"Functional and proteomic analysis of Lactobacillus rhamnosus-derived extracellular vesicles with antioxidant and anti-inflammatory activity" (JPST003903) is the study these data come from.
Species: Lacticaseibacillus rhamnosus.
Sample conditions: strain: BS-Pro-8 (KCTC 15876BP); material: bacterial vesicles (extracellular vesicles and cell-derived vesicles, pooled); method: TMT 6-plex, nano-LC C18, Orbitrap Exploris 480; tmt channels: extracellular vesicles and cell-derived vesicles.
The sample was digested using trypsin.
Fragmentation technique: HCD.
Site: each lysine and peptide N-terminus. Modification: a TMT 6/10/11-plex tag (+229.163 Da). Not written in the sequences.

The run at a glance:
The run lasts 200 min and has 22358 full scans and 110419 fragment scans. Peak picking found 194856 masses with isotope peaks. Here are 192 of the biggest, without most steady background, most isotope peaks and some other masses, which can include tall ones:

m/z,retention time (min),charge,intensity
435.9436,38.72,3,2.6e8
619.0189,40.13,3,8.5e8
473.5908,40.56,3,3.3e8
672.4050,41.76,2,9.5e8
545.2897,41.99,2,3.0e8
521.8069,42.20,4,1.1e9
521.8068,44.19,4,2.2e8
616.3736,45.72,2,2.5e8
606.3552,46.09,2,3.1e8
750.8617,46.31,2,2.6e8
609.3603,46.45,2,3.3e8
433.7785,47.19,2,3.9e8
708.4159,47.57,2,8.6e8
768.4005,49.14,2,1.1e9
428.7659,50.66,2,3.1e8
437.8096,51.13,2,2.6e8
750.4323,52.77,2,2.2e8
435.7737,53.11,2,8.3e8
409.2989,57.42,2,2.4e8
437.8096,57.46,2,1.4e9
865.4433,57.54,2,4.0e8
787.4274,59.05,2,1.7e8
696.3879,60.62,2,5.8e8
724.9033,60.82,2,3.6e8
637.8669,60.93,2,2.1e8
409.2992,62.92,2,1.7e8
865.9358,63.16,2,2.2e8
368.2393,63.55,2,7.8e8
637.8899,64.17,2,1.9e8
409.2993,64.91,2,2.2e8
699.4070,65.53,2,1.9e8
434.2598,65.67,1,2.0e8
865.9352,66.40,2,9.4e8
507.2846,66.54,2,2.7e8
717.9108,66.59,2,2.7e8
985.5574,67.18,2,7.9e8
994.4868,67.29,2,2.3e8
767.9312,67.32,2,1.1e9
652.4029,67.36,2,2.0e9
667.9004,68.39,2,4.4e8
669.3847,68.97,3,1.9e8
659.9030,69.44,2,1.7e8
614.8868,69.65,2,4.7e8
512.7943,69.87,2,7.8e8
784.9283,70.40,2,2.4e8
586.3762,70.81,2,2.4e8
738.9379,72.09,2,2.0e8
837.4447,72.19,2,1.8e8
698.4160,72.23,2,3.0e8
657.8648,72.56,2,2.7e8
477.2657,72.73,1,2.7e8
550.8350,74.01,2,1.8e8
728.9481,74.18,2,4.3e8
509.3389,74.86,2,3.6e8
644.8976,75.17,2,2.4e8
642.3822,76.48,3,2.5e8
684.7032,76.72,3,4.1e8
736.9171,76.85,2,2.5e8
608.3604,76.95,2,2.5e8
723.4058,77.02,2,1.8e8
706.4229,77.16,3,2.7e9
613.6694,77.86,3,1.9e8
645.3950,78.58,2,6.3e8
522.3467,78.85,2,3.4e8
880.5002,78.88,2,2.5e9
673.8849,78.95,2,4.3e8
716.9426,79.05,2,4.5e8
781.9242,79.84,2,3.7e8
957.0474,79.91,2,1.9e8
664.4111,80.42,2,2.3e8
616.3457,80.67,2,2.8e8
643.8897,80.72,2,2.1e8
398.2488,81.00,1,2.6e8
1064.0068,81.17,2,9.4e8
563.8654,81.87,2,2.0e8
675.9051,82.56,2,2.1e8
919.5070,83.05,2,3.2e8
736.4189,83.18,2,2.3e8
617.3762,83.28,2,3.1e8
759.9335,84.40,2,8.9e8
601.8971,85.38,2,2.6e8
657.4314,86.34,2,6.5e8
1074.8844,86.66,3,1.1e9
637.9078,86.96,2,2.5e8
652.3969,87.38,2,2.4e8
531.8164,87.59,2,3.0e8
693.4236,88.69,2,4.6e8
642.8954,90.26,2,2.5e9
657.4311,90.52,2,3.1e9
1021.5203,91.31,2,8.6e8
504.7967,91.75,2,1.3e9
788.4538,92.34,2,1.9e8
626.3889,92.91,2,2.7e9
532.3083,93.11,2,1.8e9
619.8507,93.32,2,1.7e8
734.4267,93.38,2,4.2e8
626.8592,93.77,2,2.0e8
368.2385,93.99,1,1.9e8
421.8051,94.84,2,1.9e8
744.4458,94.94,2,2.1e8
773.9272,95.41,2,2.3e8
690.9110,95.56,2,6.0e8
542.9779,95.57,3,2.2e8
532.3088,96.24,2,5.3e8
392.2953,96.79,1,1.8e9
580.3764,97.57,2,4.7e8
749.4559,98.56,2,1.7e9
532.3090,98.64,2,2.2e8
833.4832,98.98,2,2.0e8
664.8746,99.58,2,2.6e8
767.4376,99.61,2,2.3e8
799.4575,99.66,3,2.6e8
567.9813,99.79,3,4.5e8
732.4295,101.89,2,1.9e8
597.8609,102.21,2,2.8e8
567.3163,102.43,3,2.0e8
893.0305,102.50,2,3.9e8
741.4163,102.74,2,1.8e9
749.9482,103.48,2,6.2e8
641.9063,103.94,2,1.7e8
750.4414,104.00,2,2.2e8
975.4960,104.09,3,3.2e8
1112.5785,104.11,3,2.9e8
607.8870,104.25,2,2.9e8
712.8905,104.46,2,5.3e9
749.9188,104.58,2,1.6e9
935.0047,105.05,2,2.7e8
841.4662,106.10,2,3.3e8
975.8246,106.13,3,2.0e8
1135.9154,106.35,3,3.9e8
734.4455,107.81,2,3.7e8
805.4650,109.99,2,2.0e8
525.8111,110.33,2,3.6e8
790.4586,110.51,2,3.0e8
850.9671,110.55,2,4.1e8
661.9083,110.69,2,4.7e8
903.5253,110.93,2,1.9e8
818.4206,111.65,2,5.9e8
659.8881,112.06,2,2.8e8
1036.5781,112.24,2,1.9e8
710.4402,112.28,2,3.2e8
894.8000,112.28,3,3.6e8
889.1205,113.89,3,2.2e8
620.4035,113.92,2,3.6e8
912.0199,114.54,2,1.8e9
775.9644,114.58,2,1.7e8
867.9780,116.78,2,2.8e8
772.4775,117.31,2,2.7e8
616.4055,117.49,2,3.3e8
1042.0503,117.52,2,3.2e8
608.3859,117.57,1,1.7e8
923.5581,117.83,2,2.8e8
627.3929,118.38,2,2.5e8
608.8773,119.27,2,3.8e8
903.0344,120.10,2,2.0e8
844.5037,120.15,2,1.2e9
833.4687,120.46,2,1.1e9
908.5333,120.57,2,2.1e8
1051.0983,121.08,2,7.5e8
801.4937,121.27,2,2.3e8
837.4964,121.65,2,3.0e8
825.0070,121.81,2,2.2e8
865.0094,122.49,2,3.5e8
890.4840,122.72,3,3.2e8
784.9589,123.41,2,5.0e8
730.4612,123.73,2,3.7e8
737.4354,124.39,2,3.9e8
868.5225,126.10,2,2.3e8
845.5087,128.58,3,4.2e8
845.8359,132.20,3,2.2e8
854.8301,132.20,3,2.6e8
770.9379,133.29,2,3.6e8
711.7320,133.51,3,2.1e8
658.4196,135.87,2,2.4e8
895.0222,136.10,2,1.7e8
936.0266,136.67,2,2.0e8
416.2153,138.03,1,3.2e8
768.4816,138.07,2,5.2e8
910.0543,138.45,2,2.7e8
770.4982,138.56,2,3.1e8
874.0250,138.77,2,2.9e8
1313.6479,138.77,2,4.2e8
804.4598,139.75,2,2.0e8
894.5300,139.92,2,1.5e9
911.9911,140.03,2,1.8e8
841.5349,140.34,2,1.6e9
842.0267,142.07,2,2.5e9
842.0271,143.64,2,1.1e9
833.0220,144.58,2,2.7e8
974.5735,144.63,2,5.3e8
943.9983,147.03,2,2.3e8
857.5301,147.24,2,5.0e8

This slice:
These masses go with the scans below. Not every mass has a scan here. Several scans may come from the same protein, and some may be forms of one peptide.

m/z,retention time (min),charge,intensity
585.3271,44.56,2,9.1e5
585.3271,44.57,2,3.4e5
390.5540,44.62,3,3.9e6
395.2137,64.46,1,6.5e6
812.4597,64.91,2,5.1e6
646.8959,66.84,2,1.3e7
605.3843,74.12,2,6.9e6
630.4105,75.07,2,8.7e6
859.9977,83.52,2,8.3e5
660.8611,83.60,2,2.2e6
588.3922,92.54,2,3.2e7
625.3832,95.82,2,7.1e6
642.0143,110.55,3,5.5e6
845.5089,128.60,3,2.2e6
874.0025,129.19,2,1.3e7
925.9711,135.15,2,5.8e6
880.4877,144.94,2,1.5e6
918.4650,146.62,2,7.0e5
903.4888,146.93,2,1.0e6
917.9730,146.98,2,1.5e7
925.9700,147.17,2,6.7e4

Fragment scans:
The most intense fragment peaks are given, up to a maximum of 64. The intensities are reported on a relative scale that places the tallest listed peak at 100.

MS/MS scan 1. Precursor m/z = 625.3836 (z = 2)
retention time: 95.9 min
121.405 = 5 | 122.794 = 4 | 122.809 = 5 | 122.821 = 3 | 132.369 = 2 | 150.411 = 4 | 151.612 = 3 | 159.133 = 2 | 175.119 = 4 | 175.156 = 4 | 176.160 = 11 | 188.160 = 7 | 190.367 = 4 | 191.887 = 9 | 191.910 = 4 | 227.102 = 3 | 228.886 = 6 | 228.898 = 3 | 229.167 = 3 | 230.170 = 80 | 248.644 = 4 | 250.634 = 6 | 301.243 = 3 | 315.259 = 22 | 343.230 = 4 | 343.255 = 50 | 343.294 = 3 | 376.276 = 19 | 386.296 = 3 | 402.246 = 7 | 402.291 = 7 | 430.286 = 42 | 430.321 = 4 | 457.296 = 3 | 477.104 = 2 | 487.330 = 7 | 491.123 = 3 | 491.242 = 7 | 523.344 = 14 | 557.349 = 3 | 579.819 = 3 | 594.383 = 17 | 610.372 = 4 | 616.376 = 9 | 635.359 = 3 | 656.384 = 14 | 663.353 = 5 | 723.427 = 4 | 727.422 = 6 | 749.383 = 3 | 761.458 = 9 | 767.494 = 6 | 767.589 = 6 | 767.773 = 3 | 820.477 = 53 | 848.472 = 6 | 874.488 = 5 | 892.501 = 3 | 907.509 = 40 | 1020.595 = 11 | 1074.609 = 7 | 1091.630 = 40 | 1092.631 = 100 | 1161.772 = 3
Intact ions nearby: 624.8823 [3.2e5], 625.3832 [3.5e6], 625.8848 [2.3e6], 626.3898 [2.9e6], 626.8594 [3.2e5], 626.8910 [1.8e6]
Candidate peptides:
#1 LSPEAFK (very high, 99%)
Fragment assignments: int(PE) = 227.102, whole tag = 230.170, a1 = 315.259, b1 = 343.255, y1 = 376.276, a2 = 402.291, b2 = 430.286, y2 = 523.344, y3 = 594.383, prec-18^2+ = 616.376, b4 = 656.384, y4 = 723.427, b5 = 727.422, y5 = 820.477, b6 = 874.488, y6 = 907.509

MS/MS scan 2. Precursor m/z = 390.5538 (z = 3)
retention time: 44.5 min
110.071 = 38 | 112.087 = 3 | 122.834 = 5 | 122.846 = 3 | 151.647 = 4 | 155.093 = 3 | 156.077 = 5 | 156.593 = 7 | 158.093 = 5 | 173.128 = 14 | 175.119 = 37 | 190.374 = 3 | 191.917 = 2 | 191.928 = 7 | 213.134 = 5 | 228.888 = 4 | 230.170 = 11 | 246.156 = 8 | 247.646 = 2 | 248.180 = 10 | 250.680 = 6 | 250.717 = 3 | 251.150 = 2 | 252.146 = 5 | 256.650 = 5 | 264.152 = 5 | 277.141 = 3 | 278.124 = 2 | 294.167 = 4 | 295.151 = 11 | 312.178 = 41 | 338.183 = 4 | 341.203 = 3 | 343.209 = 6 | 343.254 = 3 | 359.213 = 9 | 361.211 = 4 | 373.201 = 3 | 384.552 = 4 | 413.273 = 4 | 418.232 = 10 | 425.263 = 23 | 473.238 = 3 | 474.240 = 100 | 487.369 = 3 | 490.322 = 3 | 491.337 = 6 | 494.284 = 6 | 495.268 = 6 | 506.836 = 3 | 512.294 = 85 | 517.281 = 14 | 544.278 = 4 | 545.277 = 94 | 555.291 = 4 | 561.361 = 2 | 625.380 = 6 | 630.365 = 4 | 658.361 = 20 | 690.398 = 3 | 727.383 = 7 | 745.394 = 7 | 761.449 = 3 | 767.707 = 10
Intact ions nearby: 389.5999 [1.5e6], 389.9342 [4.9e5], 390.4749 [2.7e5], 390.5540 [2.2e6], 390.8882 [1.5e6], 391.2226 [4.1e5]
Candidate peptides:
#1 EDALSIHR (very high, 99%)
Fragment assignments: imm. H = 110.071, imm. R-17 = 112.087, y2^2+ = 156.593, y1-17 = 158.093, y1 = 175.119, y3^2+ = 213.134, whole tag = 230.170, y4-18^2+ = 247.646, int(IH) = 251.150, y4^2+ = 256.650, y2-18 = 294.167, y2-17 = 295.151, y2 = 312.178, int(SIH) = 338.183, b1 = 359.213, prec-18^3+ = 384.552, y3 = 425.263, b2 = 474.240, y4-18 = 494.284, y4-17 = 495.268, y4 = 512.294, a3 = 517.281, b3 = 545.277, y5 = 625.380, a4 = 630.365, b4 = 658.361, b5-18 = 727.383, b5 = 745.394

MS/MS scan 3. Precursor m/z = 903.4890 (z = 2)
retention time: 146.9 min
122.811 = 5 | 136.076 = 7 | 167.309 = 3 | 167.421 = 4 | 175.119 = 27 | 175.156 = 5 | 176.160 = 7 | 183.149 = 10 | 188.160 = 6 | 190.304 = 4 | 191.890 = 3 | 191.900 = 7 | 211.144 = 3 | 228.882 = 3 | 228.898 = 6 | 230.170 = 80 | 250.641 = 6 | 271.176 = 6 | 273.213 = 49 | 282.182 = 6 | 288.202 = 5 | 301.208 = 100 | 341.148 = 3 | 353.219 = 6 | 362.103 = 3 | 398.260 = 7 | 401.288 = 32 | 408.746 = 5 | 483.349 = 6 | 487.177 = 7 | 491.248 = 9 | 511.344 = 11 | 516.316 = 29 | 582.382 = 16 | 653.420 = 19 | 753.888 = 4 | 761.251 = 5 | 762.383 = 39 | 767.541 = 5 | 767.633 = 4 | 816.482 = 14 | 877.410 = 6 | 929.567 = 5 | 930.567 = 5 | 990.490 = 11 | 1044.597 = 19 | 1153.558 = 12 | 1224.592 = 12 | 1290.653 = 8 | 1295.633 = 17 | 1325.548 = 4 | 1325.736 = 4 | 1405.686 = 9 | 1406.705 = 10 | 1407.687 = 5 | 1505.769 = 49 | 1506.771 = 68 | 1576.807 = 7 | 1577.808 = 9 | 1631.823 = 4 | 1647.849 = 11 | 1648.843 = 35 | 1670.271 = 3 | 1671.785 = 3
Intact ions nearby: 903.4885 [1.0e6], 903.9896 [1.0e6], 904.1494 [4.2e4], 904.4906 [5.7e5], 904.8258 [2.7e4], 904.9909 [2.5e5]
Candidate peptides:
#1 APIAAYLDMDDIIR (very high, 99%)
Fragment assignments: imm. Y = 136.076, y1 = 175.119, int(PI-28) = 183.149, int(PI) = 211.144, whole tag = 230.170, y2-17 = 271.176, a1 = 273.213, int(PIA) = 282.182, y2 = 288.202, b1 = 301.208, int(PIAA) = 353.219, int(DMD) = 362.103, b2 = 398.260, y3 = 401.288, a3 = 483.349, b3 = 511.344, y4 = 516.316, b4 = 582.382, b5 = 653.420, y6 = 762.383, b6 = 816.482, y7 = 877.410, b7 = 929.567, b7 M+1 = 930.567, y8 = 990.490, b8 = 1044.597, y9 = 1153.558, y10 = 1224.592, b10 = 1290.653, y11 = 1295.633, b11 = 1405.686, y13 = 1505.769, y13 M+1 = 1506.771

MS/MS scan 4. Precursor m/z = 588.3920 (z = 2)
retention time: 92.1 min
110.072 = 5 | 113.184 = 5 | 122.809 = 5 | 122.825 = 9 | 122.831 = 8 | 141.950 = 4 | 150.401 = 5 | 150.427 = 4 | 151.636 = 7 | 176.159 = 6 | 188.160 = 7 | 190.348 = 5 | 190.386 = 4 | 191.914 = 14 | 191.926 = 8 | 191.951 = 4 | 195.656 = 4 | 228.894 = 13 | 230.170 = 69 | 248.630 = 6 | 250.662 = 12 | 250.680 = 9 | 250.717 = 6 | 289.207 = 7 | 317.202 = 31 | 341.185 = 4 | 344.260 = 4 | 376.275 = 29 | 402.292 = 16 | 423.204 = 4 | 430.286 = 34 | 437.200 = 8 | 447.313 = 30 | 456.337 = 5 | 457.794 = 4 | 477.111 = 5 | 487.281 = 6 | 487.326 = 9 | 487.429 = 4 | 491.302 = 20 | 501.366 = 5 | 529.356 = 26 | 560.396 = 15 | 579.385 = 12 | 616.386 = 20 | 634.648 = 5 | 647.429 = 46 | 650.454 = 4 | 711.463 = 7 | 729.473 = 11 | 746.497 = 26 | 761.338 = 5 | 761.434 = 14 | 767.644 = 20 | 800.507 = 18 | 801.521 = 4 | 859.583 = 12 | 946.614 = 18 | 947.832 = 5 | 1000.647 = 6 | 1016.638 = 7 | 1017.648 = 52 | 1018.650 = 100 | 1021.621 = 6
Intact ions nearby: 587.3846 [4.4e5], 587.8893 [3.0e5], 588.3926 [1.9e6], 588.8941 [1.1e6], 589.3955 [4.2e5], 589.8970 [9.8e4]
Candidate peptides:
#1 SIVSLAK (very high, 99%)
Fragment assignments: whole tag = 230.170, a1 = 289.207, b1 = 317.202, y1 = 376.275, a2 = 402.292, b2 = 430.286, y2 = 447.313, b3 = 529.356, y3 = 560.396, prec-18^2+ = 579.385, b4 = 616.386, y4 = 647.429, b5-18 = 711.463, b5 = 729.473, y5 = 746.497, b6 = 800.507, y6 = 859.583

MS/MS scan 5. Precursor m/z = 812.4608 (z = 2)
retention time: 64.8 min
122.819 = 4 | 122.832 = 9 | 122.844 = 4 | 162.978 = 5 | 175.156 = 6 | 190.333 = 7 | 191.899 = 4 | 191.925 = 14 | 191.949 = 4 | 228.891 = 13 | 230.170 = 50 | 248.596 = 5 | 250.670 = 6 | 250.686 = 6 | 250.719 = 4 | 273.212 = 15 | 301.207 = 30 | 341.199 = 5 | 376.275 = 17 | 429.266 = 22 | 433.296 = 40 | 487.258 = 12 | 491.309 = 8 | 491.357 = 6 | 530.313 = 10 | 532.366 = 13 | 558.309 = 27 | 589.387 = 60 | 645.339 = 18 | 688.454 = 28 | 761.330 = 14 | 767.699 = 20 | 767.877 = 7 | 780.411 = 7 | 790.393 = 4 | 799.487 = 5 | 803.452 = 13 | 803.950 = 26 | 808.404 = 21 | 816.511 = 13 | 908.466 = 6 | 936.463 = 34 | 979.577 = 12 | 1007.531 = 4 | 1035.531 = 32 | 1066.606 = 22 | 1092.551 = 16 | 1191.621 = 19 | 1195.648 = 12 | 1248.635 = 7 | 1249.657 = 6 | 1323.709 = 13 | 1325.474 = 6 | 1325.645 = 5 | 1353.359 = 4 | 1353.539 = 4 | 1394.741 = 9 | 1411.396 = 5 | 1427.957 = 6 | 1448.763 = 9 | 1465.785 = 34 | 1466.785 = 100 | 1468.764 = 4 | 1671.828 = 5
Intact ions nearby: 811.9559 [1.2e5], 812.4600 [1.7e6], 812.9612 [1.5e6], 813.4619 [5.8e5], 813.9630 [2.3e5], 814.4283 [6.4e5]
Candidate peptides:
#1 AQESYQVGVGK (very high, 99%)
Fragment assignments: whole tag = 230.170, a1 = 273.212, b1 = 301.207, y1 = 376.275, b2 = 429.266, y2 = 433.296, a3 = 530.313, y3 = 532.366, b3 = 558.309, y4 = 589.387, b4 = 645.339, y5 = 688.454, a5 = 780.411, b5-18 = 790.393, y6-17 = 799.487, prec-18^2+ = 803.452, prec-17^2+ = 803.950, b5 = 808.404, y6 = 816.511, a6 = 908.466, b6 = 936.463, y7 = 979.577, a7 = 1007.531, b7 = 1035.531, y8 = 1066.606, b8 = 1092.551, b9 = 1191.621, y9 = 1195.648, b10 = 1248.635, y10 = 1323.709

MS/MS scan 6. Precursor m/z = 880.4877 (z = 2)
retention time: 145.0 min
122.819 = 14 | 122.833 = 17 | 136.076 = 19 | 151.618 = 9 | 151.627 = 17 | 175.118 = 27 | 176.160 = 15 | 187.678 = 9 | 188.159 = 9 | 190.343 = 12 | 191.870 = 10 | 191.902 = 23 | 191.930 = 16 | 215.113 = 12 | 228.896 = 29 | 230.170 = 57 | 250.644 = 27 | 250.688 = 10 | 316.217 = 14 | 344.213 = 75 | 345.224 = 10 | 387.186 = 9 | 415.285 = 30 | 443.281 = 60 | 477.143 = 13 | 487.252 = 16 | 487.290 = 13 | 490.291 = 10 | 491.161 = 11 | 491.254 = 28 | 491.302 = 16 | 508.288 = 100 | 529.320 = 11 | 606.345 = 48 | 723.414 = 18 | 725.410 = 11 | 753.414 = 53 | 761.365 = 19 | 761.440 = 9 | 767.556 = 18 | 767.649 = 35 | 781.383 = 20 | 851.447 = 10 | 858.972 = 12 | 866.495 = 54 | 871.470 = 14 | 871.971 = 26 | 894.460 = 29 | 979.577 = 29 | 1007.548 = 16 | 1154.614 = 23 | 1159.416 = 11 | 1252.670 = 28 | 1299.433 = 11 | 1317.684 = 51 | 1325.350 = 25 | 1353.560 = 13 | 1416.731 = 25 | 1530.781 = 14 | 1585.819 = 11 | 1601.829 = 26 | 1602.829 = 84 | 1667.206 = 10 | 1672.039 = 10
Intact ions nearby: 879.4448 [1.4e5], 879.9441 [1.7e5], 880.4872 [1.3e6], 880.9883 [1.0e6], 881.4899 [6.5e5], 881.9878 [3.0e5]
Candidate peptides:
#1 NVYFLLGTDYLGR (very high, 99%)
Fragment assignments: imm. Y = 136.076, y1 = 175.118, y2-17 = 215.113, whole tag = 230.170, a1 = 316.217, b1 = 344.213, y3 = 345.224, int(LGTD) = 387.186, a2 = 415.285, b2 = 443.281, y4-17 = 491.254, y4 = 508.288, b3 = 606.345, b4 = 753.414, y7 = 781.383, b5 = 866.495, prec-18^2+ = 871.470, prec-17^2+ = 871.971, y8 = 894.460, b6 = 979.577, y9 = 1007.548, y10 = 1154.614, b9 = 1252.670, y11 = 1317.684, y12 = 1416.731, b12 = 1585.819

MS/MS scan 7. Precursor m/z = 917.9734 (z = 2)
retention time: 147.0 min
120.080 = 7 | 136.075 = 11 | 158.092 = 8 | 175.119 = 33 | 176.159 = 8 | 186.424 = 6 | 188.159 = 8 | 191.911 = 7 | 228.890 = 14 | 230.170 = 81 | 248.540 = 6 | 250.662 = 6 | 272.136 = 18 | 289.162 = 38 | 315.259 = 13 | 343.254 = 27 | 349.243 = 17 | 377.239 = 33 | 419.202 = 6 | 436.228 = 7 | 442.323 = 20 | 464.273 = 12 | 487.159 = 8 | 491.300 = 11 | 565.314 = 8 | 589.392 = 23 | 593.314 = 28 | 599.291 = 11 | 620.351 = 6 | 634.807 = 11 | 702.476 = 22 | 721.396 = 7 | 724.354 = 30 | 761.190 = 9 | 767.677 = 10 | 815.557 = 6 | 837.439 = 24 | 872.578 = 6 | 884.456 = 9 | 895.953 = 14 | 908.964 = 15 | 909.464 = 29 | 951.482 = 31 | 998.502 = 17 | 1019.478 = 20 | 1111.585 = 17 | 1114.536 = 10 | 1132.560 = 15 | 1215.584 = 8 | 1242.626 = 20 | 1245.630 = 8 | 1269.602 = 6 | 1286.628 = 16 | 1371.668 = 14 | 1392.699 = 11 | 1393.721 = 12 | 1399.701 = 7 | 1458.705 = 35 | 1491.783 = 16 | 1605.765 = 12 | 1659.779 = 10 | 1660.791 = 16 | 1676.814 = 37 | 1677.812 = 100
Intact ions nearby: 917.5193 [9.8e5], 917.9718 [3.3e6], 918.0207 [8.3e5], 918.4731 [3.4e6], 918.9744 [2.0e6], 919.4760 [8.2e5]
Candidate peptides:
#1 FSEMLNYTALFNR (very high, 99%)
Fragment assignments: imm. F = 120.080, imm. Y = 136.075, y1-17 = 158.092, y1 = 175.119, whole tag = 230.170, y2-17 = 272.136, y2 = 289.162, a1 = 349.243, b1 = 377.239, y3-17 = 419.202, y3 = 436.228, b2 = 464.273, a3 = 565.314, b3 = 593.314, y5 = 620.351, y6 = 721.396, b4 = 724.354, b5 = 837.439, y7 = 884.456, prec-18^2+ = 908.964, prec-17^2+ = 909.464, b6 = 951.482, y8 = 998.502, y9 = 1111.585, b7 = 1114.536, b8 = 1215.584, y10 = 1242.626, b9-17 = 1269.602, b9 = 1286.628, y11 = 1371.668, b10 = 1399.701, y12 = 1458.705
Probably mixed in: IVFILGAGSLETDGGR, charge 2, m/z 917.52; its peaks: b2 = 442.323, b3 = 589.392, b4 = 702.476, b5 = 815.557, b6 = 872.578, y11 = 1019.478, y12 = 1132.560, y15 = 1491.783

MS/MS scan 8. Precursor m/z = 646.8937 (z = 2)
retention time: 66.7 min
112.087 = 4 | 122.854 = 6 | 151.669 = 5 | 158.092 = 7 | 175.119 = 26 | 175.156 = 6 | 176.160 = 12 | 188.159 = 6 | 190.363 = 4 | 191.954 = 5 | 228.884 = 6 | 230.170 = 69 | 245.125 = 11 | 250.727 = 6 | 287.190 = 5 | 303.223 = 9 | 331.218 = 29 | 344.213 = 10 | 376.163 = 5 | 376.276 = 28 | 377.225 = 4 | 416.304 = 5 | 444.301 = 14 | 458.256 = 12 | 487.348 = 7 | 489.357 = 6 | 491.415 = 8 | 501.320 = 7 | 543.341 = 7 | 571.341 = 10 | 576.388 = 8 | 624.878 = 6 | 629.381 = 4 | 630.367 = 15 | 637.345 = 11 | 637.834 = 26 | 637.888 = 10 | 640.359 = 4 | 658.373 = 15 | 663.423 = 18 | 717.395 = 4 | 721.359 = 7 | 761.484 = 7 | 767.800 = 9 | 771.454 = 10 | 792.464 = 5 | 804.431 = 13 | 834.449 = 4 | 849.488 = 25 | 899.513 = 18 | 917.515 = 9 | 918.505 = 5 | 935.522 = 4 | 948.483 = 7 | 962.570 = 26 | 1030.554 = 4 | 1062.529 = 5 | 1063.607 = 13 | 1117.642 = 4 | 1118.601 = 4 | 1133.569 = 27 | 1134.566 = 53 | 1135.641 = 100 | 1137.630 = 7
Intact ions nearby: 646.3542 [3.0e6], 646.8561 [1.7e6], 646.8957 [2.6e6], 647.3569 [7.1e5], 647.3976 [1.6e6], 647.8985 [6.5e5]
Candidate peptides:
#1 TLGESSIK (very high, 99%)
Fragment assignments: whole tag = 230.170, a1 = 303.223, b1 = 331.218, y1 = 376.276, a2 = 416.304, b2 = 444.301, y2 = 489.357, b3 = 501.320, y3 = 576.388, b4 = 630.367, prec-18^2+ = 637.888, y4 = 663.423, b5 = 717.395, y5 = 792.464, b6 = 804.431, y6 = 849.488, b7-18 = 899.513, b7 = 917.515, y7 = 962.570
Probably mixed in: NNLSLQMSR, charge 2, m/z 646.35; its peaks: y1 = 175.119, b2 = 458.256, b3 = 571.341, b4 = 658.373, b5 = 771.454, y7 = 834.449, b7 = 1030.554

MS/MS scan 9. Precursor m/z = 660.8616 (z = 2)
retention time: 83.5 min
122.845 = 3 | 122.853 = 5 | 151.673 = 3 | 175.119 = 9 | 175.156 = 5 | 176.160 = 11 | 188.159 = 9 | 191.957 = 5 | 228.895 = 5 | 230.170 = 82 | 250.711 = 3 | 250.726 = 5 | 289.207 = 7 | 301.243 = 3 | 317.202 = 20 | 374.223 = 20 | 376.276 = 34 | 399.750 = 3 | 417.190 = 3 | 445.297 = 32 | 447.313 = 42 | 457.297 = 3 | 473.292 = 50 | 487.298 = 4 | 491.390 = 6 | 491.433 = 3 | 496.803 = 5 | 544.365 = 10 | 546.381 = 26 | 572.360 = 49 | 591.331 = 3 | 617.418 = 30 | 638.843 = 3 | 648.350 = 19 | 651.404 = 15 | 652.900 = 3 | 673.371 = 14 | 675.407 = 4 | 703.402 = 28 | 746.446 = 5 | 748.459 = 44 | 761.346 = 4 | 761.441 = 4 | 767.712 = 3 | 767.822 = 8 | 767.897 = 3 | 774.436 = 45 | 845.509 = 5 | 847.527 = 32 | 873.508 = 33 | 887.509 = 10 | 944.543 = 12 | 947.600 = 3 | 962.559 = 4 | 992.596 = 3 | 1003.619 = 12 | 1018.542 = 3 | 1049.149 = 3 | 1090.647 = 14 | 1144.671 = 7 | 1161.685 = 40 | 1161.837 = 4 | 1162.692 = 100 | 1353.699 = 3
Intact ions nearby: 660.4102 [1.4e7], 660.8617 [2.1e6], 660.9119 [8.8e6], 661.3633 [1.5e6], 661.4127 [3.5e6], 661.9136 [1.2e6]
Candidate peptides:
#1 GGLTDTLMQR (moderate, 65%)
#2 another sequence or form (very low, 35%)
Fragment assignments: y1 = 175.119, whole tag = 230.170, y3-17 = 417.190, b3 = 457.297, y5 = 648.350, b5 = 673.371, b7 = 887.509, b8 = 1018.542
Probably mixed in: SGVVMAVAK, charge 2, m/z 660.41; its peaks: b2 = 374.223, y1 = 376.276, y2 = 447.313, b3 = 473.292, y3 = 546.381, b4 = 572.360, y4 = 617.418, b5 = 703.402, y5 = 748.459, b6 = 774.436, y6 = 847.527, b7 = 873.508, b8 = 944.543, y8 = 1003.619

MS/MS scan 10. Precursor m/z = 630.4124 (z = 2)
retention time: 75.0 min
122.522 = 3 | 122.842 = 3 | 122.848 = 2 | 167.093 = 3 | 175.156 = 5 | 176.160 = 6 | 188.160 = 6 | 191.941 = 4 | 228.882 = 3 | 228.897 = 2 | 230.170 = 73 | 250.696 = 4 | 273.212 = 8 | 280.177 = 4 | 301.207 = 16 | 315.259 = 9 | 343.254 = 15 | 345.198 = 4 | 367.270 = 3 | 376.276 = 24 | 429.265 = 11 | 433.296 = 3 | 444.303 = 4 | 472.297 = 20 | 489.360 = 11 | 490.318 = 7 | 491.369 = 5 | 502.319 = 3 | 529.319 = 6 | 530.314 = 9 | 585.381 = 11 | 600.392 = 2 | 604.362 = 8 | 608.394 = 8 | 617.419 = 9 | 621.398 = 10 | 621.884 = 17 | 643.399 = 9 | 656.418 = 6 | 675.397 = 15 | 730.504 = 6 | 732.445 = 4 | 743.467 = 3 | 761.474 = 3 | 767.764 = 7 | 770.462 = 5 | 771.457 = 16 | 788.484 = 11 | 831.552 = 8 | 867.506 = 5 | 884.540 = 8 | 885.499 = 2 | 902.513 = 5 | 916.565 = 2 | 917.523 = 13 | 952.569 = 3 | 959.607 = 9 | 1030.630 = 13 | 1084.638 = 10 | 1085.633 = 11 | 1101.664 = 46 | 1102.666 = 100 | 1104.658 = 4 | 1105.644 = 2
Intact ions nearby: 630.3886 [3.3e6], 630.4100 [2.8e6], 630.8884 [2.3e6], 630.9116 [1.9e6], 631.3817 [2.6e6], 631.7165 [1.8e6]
Candidate peptides:
#1 AQTLQLK (very high, 99%)
Fragment assignments: whole tag = 230.170, a1 = 273.212, b1 = 301.207, y1 = 376.276, b2 = 429.265, y2 = 489.360, a3 = 502.319, b3 = 530.314, y3-17 = 600.392, y3 = 617.419, prec-18^2+ = 621.398, b4 = 643.399, y4 = 730.504, a5 = 743.467, b5 = 771.457, y5 = 831.552, b6-17 = 867.506, b6 = 884.540, y6 = 959.607

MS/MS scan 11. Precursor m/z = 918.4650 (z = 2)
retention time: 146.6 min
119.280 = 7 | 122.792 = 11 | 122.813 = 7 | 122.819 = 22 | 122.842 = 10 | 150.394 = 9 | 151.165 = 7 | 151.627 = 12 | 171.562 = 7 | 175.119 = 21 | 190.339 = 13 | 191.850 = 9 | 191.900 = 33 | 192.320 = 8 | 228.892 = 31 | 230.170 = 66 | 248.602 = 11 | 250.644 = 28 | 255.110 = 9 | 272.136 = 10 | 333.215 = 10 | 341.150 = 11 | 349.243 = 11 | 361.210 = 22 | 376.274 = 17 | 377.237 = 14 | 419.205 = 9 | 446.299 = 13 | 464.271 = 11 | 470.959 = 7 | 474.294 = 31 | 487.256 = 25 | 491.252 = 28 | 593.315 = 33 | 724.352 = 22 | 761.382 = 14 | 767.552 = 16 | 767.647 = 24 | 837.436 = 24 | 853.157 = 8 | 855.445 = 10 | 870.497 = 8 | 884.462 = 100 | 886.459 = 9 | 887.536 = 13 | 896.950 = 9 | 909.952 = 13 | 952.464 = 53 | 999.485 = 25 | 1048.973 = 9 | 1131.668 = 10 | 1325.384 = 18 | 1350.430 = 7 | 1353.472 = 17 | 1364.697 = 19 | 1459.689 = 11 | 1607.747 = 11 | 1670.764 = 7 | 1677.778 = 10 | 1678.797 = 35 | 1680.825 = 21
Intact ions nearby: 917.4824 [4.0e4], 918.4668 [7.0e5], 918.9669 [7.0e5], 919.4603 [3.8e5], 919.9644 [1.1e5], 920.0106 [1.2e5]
Relative to scan 7, this peptide measures about 0.98 Da heavier. Recurring here: scan 7's b1, b2, b3, b4, b5, y1 and y7. Moved by the same mass: that scan's b6 to 952.464, y8 to 999.485, y12 to 1459.689.
Candidate peptides:
#1 FSEMLN(+0.98)YTALFNR (very high, 99%)
Fragment assignments: y1 = 175.119, whole tag = 230.170, y2-17 = 272.136, a1 = 349.243, b1 = 377.237, y3-17 = 419.205, b2 = 464.271, b3 = 593.315, b4 = 724.352, b5 = 837.436, y7 = 884.462, prec-17^2+ = 909.952, b6 = 952.464, y8 = 999.485, y12 = 1459.689

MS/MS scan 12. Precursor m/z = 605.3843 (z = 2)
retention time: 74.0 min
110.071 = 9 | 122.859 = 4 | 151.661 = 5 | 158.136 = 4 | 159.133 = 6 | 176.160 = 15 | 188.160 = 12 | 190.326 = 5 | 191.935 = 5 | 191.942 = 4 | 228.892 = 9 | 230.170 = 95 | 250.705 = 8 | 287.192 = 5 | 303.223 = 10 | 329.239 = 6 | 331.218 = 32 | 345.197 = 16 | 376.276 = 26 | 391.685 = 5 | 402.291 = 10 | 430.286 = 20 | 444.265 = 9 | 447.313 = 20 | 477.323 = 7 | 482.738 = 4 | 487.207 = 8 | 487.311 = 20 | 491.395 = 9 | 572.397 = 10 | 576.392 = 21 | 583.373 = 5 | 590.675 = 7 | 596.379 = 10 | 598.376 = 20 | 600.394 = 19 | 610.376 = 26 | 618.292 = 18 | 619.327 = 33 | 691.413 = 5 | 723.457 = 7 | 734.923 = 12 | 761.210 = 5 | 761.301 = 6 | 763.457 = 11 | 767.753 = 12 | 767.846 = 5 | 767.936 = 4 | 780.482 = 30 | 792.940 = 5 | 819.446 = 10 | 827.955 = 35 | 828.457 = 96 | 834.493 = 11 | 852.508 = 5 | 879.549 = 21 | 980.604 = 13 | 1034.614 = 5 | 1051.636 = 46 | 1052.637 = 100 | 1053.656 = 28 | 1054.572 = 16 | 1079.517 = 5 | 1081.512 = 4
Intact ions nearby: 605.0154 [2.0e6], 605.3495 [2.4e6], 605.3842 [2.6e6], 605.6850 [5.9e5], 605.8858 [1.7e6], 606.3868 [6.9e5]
Candidate peptides:
#1 TVGIYAK (very high, 99%)
Fragment assignments: whole tag = 230.170, a1 = 303.223, b1 = 331.218, y1 = 376.276, a2 = 402.291, b2 = 430.286, y2 = 447.313, b3 = 487.311, a4 = 572.397, prec-18^2+ = 596.379, b4 = 600.394, y3 = 610.376, y4 = 723.457, b5 = 763.457, y5 = 780.482, b6 = 834.493, y6 = 879.549

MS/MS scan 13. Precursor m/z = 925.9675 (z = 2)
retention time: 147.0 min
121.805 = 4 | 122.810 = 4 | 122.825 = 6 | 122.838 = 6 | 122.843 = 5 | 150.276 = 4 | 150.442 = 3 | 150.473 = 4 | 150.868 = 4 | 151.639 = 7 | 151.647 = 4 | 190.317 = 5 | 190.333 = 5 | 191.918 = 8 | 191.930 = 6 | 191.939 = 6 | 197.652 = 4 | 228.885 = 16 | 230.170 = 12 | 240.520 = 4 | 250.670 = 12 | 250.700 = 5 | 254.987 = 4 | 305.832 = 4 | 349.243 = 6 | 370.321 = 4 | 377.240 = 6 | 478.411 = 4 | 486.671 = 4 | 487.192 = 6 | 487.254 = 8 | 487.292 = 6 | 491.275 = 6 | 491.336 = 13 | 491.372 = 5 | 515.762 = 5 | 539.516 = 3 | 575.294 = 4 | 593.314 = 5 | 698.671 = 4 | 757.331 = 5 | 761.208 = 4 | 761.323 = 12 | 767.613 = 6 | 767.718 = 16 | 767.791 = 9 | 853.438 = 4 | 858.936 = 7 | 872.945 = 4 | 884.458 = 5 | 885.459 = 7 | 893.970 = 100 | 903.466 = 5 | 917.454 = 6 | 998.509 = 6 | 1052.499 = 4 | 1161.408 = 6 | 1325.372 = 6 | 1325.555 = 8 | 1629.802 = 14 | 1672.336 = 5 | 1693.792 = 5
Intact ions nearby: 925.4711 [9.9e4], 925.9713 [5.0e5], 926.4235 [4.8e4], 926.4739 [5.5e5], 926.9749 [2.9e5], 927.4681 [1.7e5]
Relative to scan 7, the neutral mass is about 15.99 Da heavier. Recurring here: that scan's b1, b3, y7 and y8. Moved by the same mass: scan 7's b5 to 853.438.
Candidate peptides:
#1 FSEM(+15.99)LNYTALFNR (high, 90%)
Fragment assignments: whole tag = 230.170, a1 = 349.243, b1 = 377.240, b3 = 593.314, b5 = 853.438, y7 = 884.458, prec-64^2+ = 893.970, prec-17^2+ = 917.454, y8 = 998.509

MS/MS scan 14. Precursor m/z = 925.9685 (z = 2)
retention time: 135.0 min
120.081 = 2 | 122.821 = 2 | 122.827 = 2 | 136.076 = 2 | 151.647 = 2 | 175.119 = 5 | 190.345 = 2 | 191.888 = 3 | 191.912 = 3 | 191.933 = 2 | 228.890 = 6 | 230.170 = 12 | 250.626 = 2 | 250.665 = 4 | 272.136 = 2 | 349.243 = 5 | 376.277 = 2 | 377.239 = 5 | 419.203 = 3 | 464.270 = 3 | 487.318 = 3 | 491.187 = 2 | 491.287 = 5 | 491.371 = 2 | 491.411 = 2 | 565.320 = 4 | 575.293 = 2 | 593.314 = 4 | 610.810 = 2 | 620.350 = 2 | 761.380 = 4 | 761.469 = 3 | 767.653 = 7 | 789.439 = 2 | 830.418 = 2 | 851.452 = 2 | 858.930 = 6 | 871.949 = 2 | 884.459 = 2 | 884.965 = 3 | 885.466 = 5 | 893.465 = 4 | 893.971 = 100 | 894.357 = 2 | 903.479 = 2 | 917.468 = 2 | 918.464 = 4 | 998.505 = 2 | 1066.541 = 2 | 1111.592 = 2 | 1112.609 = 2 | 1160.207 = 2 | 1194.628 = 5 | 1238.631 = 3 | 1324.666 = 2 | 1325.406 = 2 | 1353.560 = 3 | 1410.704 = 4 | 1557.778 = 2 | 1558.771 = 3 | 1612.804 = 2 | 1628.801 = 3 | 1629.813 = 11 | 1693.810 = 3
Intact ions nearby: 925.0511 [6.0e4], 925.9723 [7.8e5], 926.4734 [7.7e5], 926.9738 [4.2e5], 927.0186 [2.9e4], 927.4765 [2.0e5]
The same precursor as scan 13, but 12 min earlier. Shared peaks include scan 13's b1, b3, y7 and y8.
Candidate peptides:
#1 FSEM(+15.99)LNYTALFNR (very high, 99%)
Fragment assignments: imm. F = 120.081, imm. Y = 136.076, y1 = 175.119, whole tag = 230.170, y2-17 = 272.136, a1 = 349.243, b1 = 377.239, y3-17 = 419.203, b2 = 464.270, a3 = 565.320, b3 = 593.314, y5 = 620.350, b5-64 = 789.439, y7 = 884.459, prec-64^2+ = 893.971, b6-64 = 903.479, y8 = 998.505, b7-64 = 1066.541, y9 = 1111.592, y10-64 = 1194.628, b9-64 = 1238.631, y12-64 = 1410.704

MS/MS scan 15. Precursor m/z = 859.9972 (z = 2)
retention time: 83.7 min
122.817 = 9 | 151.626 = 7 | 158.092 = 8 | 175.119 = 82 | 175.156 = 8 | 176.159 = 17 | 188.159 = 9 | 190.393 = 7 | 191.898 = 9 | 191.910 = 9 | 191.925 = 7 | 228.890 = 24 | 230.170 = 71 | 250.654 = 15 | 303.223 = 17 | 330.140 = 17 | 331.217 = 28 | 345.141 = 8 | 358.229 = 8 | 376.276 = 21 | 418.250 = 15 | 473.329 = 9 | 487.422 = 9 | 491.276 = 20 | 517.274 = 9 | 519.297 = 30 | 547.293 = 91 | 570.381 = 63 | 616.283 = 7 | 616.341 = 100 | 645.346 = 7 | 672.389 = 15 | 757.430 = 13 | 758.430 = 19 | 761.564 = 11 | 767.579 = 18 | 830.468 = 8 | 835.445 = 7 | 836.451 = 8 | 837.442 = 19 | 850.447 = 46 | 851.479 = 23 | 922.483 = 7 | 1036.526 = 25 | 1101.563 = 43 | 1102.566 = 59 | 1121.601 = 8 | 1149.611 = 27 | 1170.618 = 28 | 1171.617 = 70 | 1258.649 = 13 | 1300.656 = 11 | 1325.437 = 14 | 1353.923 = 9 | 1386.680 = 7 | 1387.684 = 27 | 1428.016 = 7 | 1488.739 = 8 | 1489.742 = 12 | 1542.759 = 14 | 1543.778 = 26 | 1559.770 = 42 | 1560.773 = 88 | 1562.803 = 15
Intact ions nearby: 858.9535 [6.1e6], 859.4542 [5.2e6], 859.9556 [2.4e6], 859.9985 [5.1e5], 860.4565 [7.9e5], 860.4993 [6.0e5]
Candidate peptides:
#1 QSLNYSNLPPK (high, 90%)
Fragment assignments: whole tag = 230.170, b1 = 358.229, y1 = 376.276, y2 = 473.329, y3 = 570.381, b4 = 672.389, b5 = 835.445, prec-17^2+ = 851.479, b6 = 922.483, b7 = 1036.526, b8 = 1149.611
Probably mixed in: TSEPLTGADVGIGDR, charge 2, m/z 858.95; its peaks: y1 = 175.119, b2 = 418.250, y5 = 517.274, b3 = 547.293, y6 = 616.341, b5 = 757.430, b9 = 1101.563, y12 = 1170.618, y14 = 1386.680

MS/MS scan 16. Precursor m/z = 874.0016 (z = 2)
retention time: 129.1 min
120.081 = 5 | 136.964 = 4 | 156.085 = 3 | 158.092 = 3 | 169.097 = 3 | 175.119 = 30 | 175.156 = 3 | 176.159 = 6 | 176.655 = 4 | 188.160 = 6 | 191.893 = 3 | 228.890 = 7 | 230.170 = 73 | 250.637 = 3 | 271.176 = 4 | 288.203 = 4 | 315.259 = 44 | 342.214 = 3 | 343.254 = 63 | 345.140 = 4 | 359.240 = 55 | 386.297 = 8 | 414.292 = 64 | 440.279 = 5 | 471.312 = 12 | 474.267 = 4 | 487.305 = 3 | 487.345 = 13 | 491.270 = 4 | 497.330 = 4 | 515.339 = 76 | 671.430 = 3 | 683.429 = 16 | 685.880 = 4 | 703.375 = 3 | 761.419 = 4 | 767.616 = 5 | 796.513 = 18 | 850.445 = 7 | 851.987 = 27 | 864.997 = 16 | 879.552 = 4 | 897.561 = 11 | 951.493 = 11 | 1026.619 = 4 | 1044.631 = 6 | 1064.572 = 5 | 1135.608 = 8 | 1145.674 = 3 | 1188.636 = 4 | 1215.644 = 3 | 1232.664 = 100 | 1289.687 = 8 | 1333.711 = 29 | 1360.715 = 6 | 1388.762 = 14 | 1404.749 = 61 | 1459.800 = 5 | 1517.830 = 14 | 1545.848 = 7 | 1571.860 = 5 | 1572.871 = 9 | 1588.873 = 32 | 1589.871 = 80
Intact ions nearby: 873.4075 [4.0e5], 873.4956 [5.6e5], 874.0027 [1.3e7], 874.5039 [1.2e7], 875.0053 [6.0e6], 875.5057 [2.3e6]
Candidate peptides:
#1 IATPALTFTQDAIR (very high, 99%)
Fragment assignments: imm. F = 120.081, y1-17 = 158.092, int(PA) = 169.097, y1 = 175.119, whole tag = 230.170, y2-17 = 271.176, y2 = 288.203, a1 = 315.259, y3-17 = 342.214, b1 = 343.254, int(TQD) = 345.140, y3 = 359.240, a2 = 386.297, b2 = 414.292, y4 = 474.267, a3 = 487.345, b3-18 = 497.330, b3 = 515.339, b5 = 683.429, y6 = 703.375, b6 = 796.513, y7 = 850.445, prec-18^2+ = 864.997, b7-18 = 879.552, b7 = 897.561, y8 = 951.493, b8-18 = 1026.619, b8 = 1044.631, y9 = 1064.572, y10 = 1135.608, b9 = 1145.674, y11-17 = 1215.644, y11 = 1232.664, y12 = 1333.711, b11 = 1388.762, y13 = 1404.749, b12 = 1459.800, b13 = 1572.871

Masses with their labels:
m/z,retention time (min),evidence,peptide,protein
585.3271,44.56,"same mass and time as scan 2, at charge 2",EDALSIHR,Pyruvate carboxylase (A0A508Z876)
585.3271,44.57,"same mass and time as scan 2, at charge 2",EDALSIHR,Pyruvate carboxylase (A0A508Z876)
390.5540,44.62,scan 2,EDALSIHR,Pyruvate carboxylase (A0A508Z876)
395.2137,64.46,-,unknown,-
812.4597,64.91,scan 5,AQESYQVGVGK,Pyruvate carboxylase (A0A508Z876)
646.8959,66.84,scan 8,TLGESSIK,ABC transporter permease (A0A7Z9BB62)
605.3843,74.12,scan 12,TVGIYAK,Pyruvate carboxylase (A0A508Z876)
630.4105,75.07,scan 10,AQTLQLK,ABC transporter permease (A0A7Z9BB62)
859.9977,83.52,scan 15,QSLNYSNLPPK,ABC transporter permease (A0A7Z9BB62)
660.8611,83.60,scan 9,GGLTDTLMQR (uncertain),"ABC transporter permease (A0A7Z9BB62), if the peptide is right"
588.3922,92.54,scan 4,SIVSLAK,QueT transporter family protein (A0AB74IBN6)
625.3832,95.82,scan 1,LSPEAFK,ABC transporter permease (A0A7Z9BB62)
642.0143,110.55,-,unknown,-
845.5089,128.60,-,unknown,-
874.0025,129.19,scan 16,IATPALTFTQDAIR,ABC transporter permease (A0A7Z9BB62)
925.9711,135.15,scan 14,FSEM(+15.99)LNYTALFNR,QueT transporter family protein (A0AB74IBN6)
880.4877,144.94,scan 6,NVYFLLGTDYLGR,ABC transporter permease (A0A7Z9BB62)
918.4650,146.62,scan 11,FSEMLN(+0.98)YTALFNR,QueT transporter family protein (A0AB74IBN6)
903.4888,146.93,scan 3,APIAAYLDMDDIIR,Pyruvate carboxylase (A0A508Z876)
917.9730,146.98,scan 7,FSEMLNYTALFNR,QueT transporter family protein (A0AB74IBN6)
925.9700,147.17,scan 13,FSEM(+15.99)LNYTALFNR,QueT transporter family protein (A0AB74IBN6)

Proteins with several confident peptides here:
- Scans 1, 6, 8, 10, 15 and 16: 6 peptides of ABC transporter permease (H0N82_09740, A0A7Z9BB62). These scans cover residues 6-12, 24-37, 73-83, 108-120, 214-220 and 230-237 of its 332 residues. Scan 9 may belong here too.
- Scans 2, 3, 5 and 12: 4 peptides of Pyruvate carboxylase (E6L36_08075, A0A508Z876). These scans cover residues 27-41 and 44-68 of its 1145 residues.
- Scans 4, 7, 11, 13 and 14: 2 peptides of QueT transporter family protein (E6L36_04470, A0AB74IBN6). These scans cover residues 10-16 and 43-55 of its 166 residues.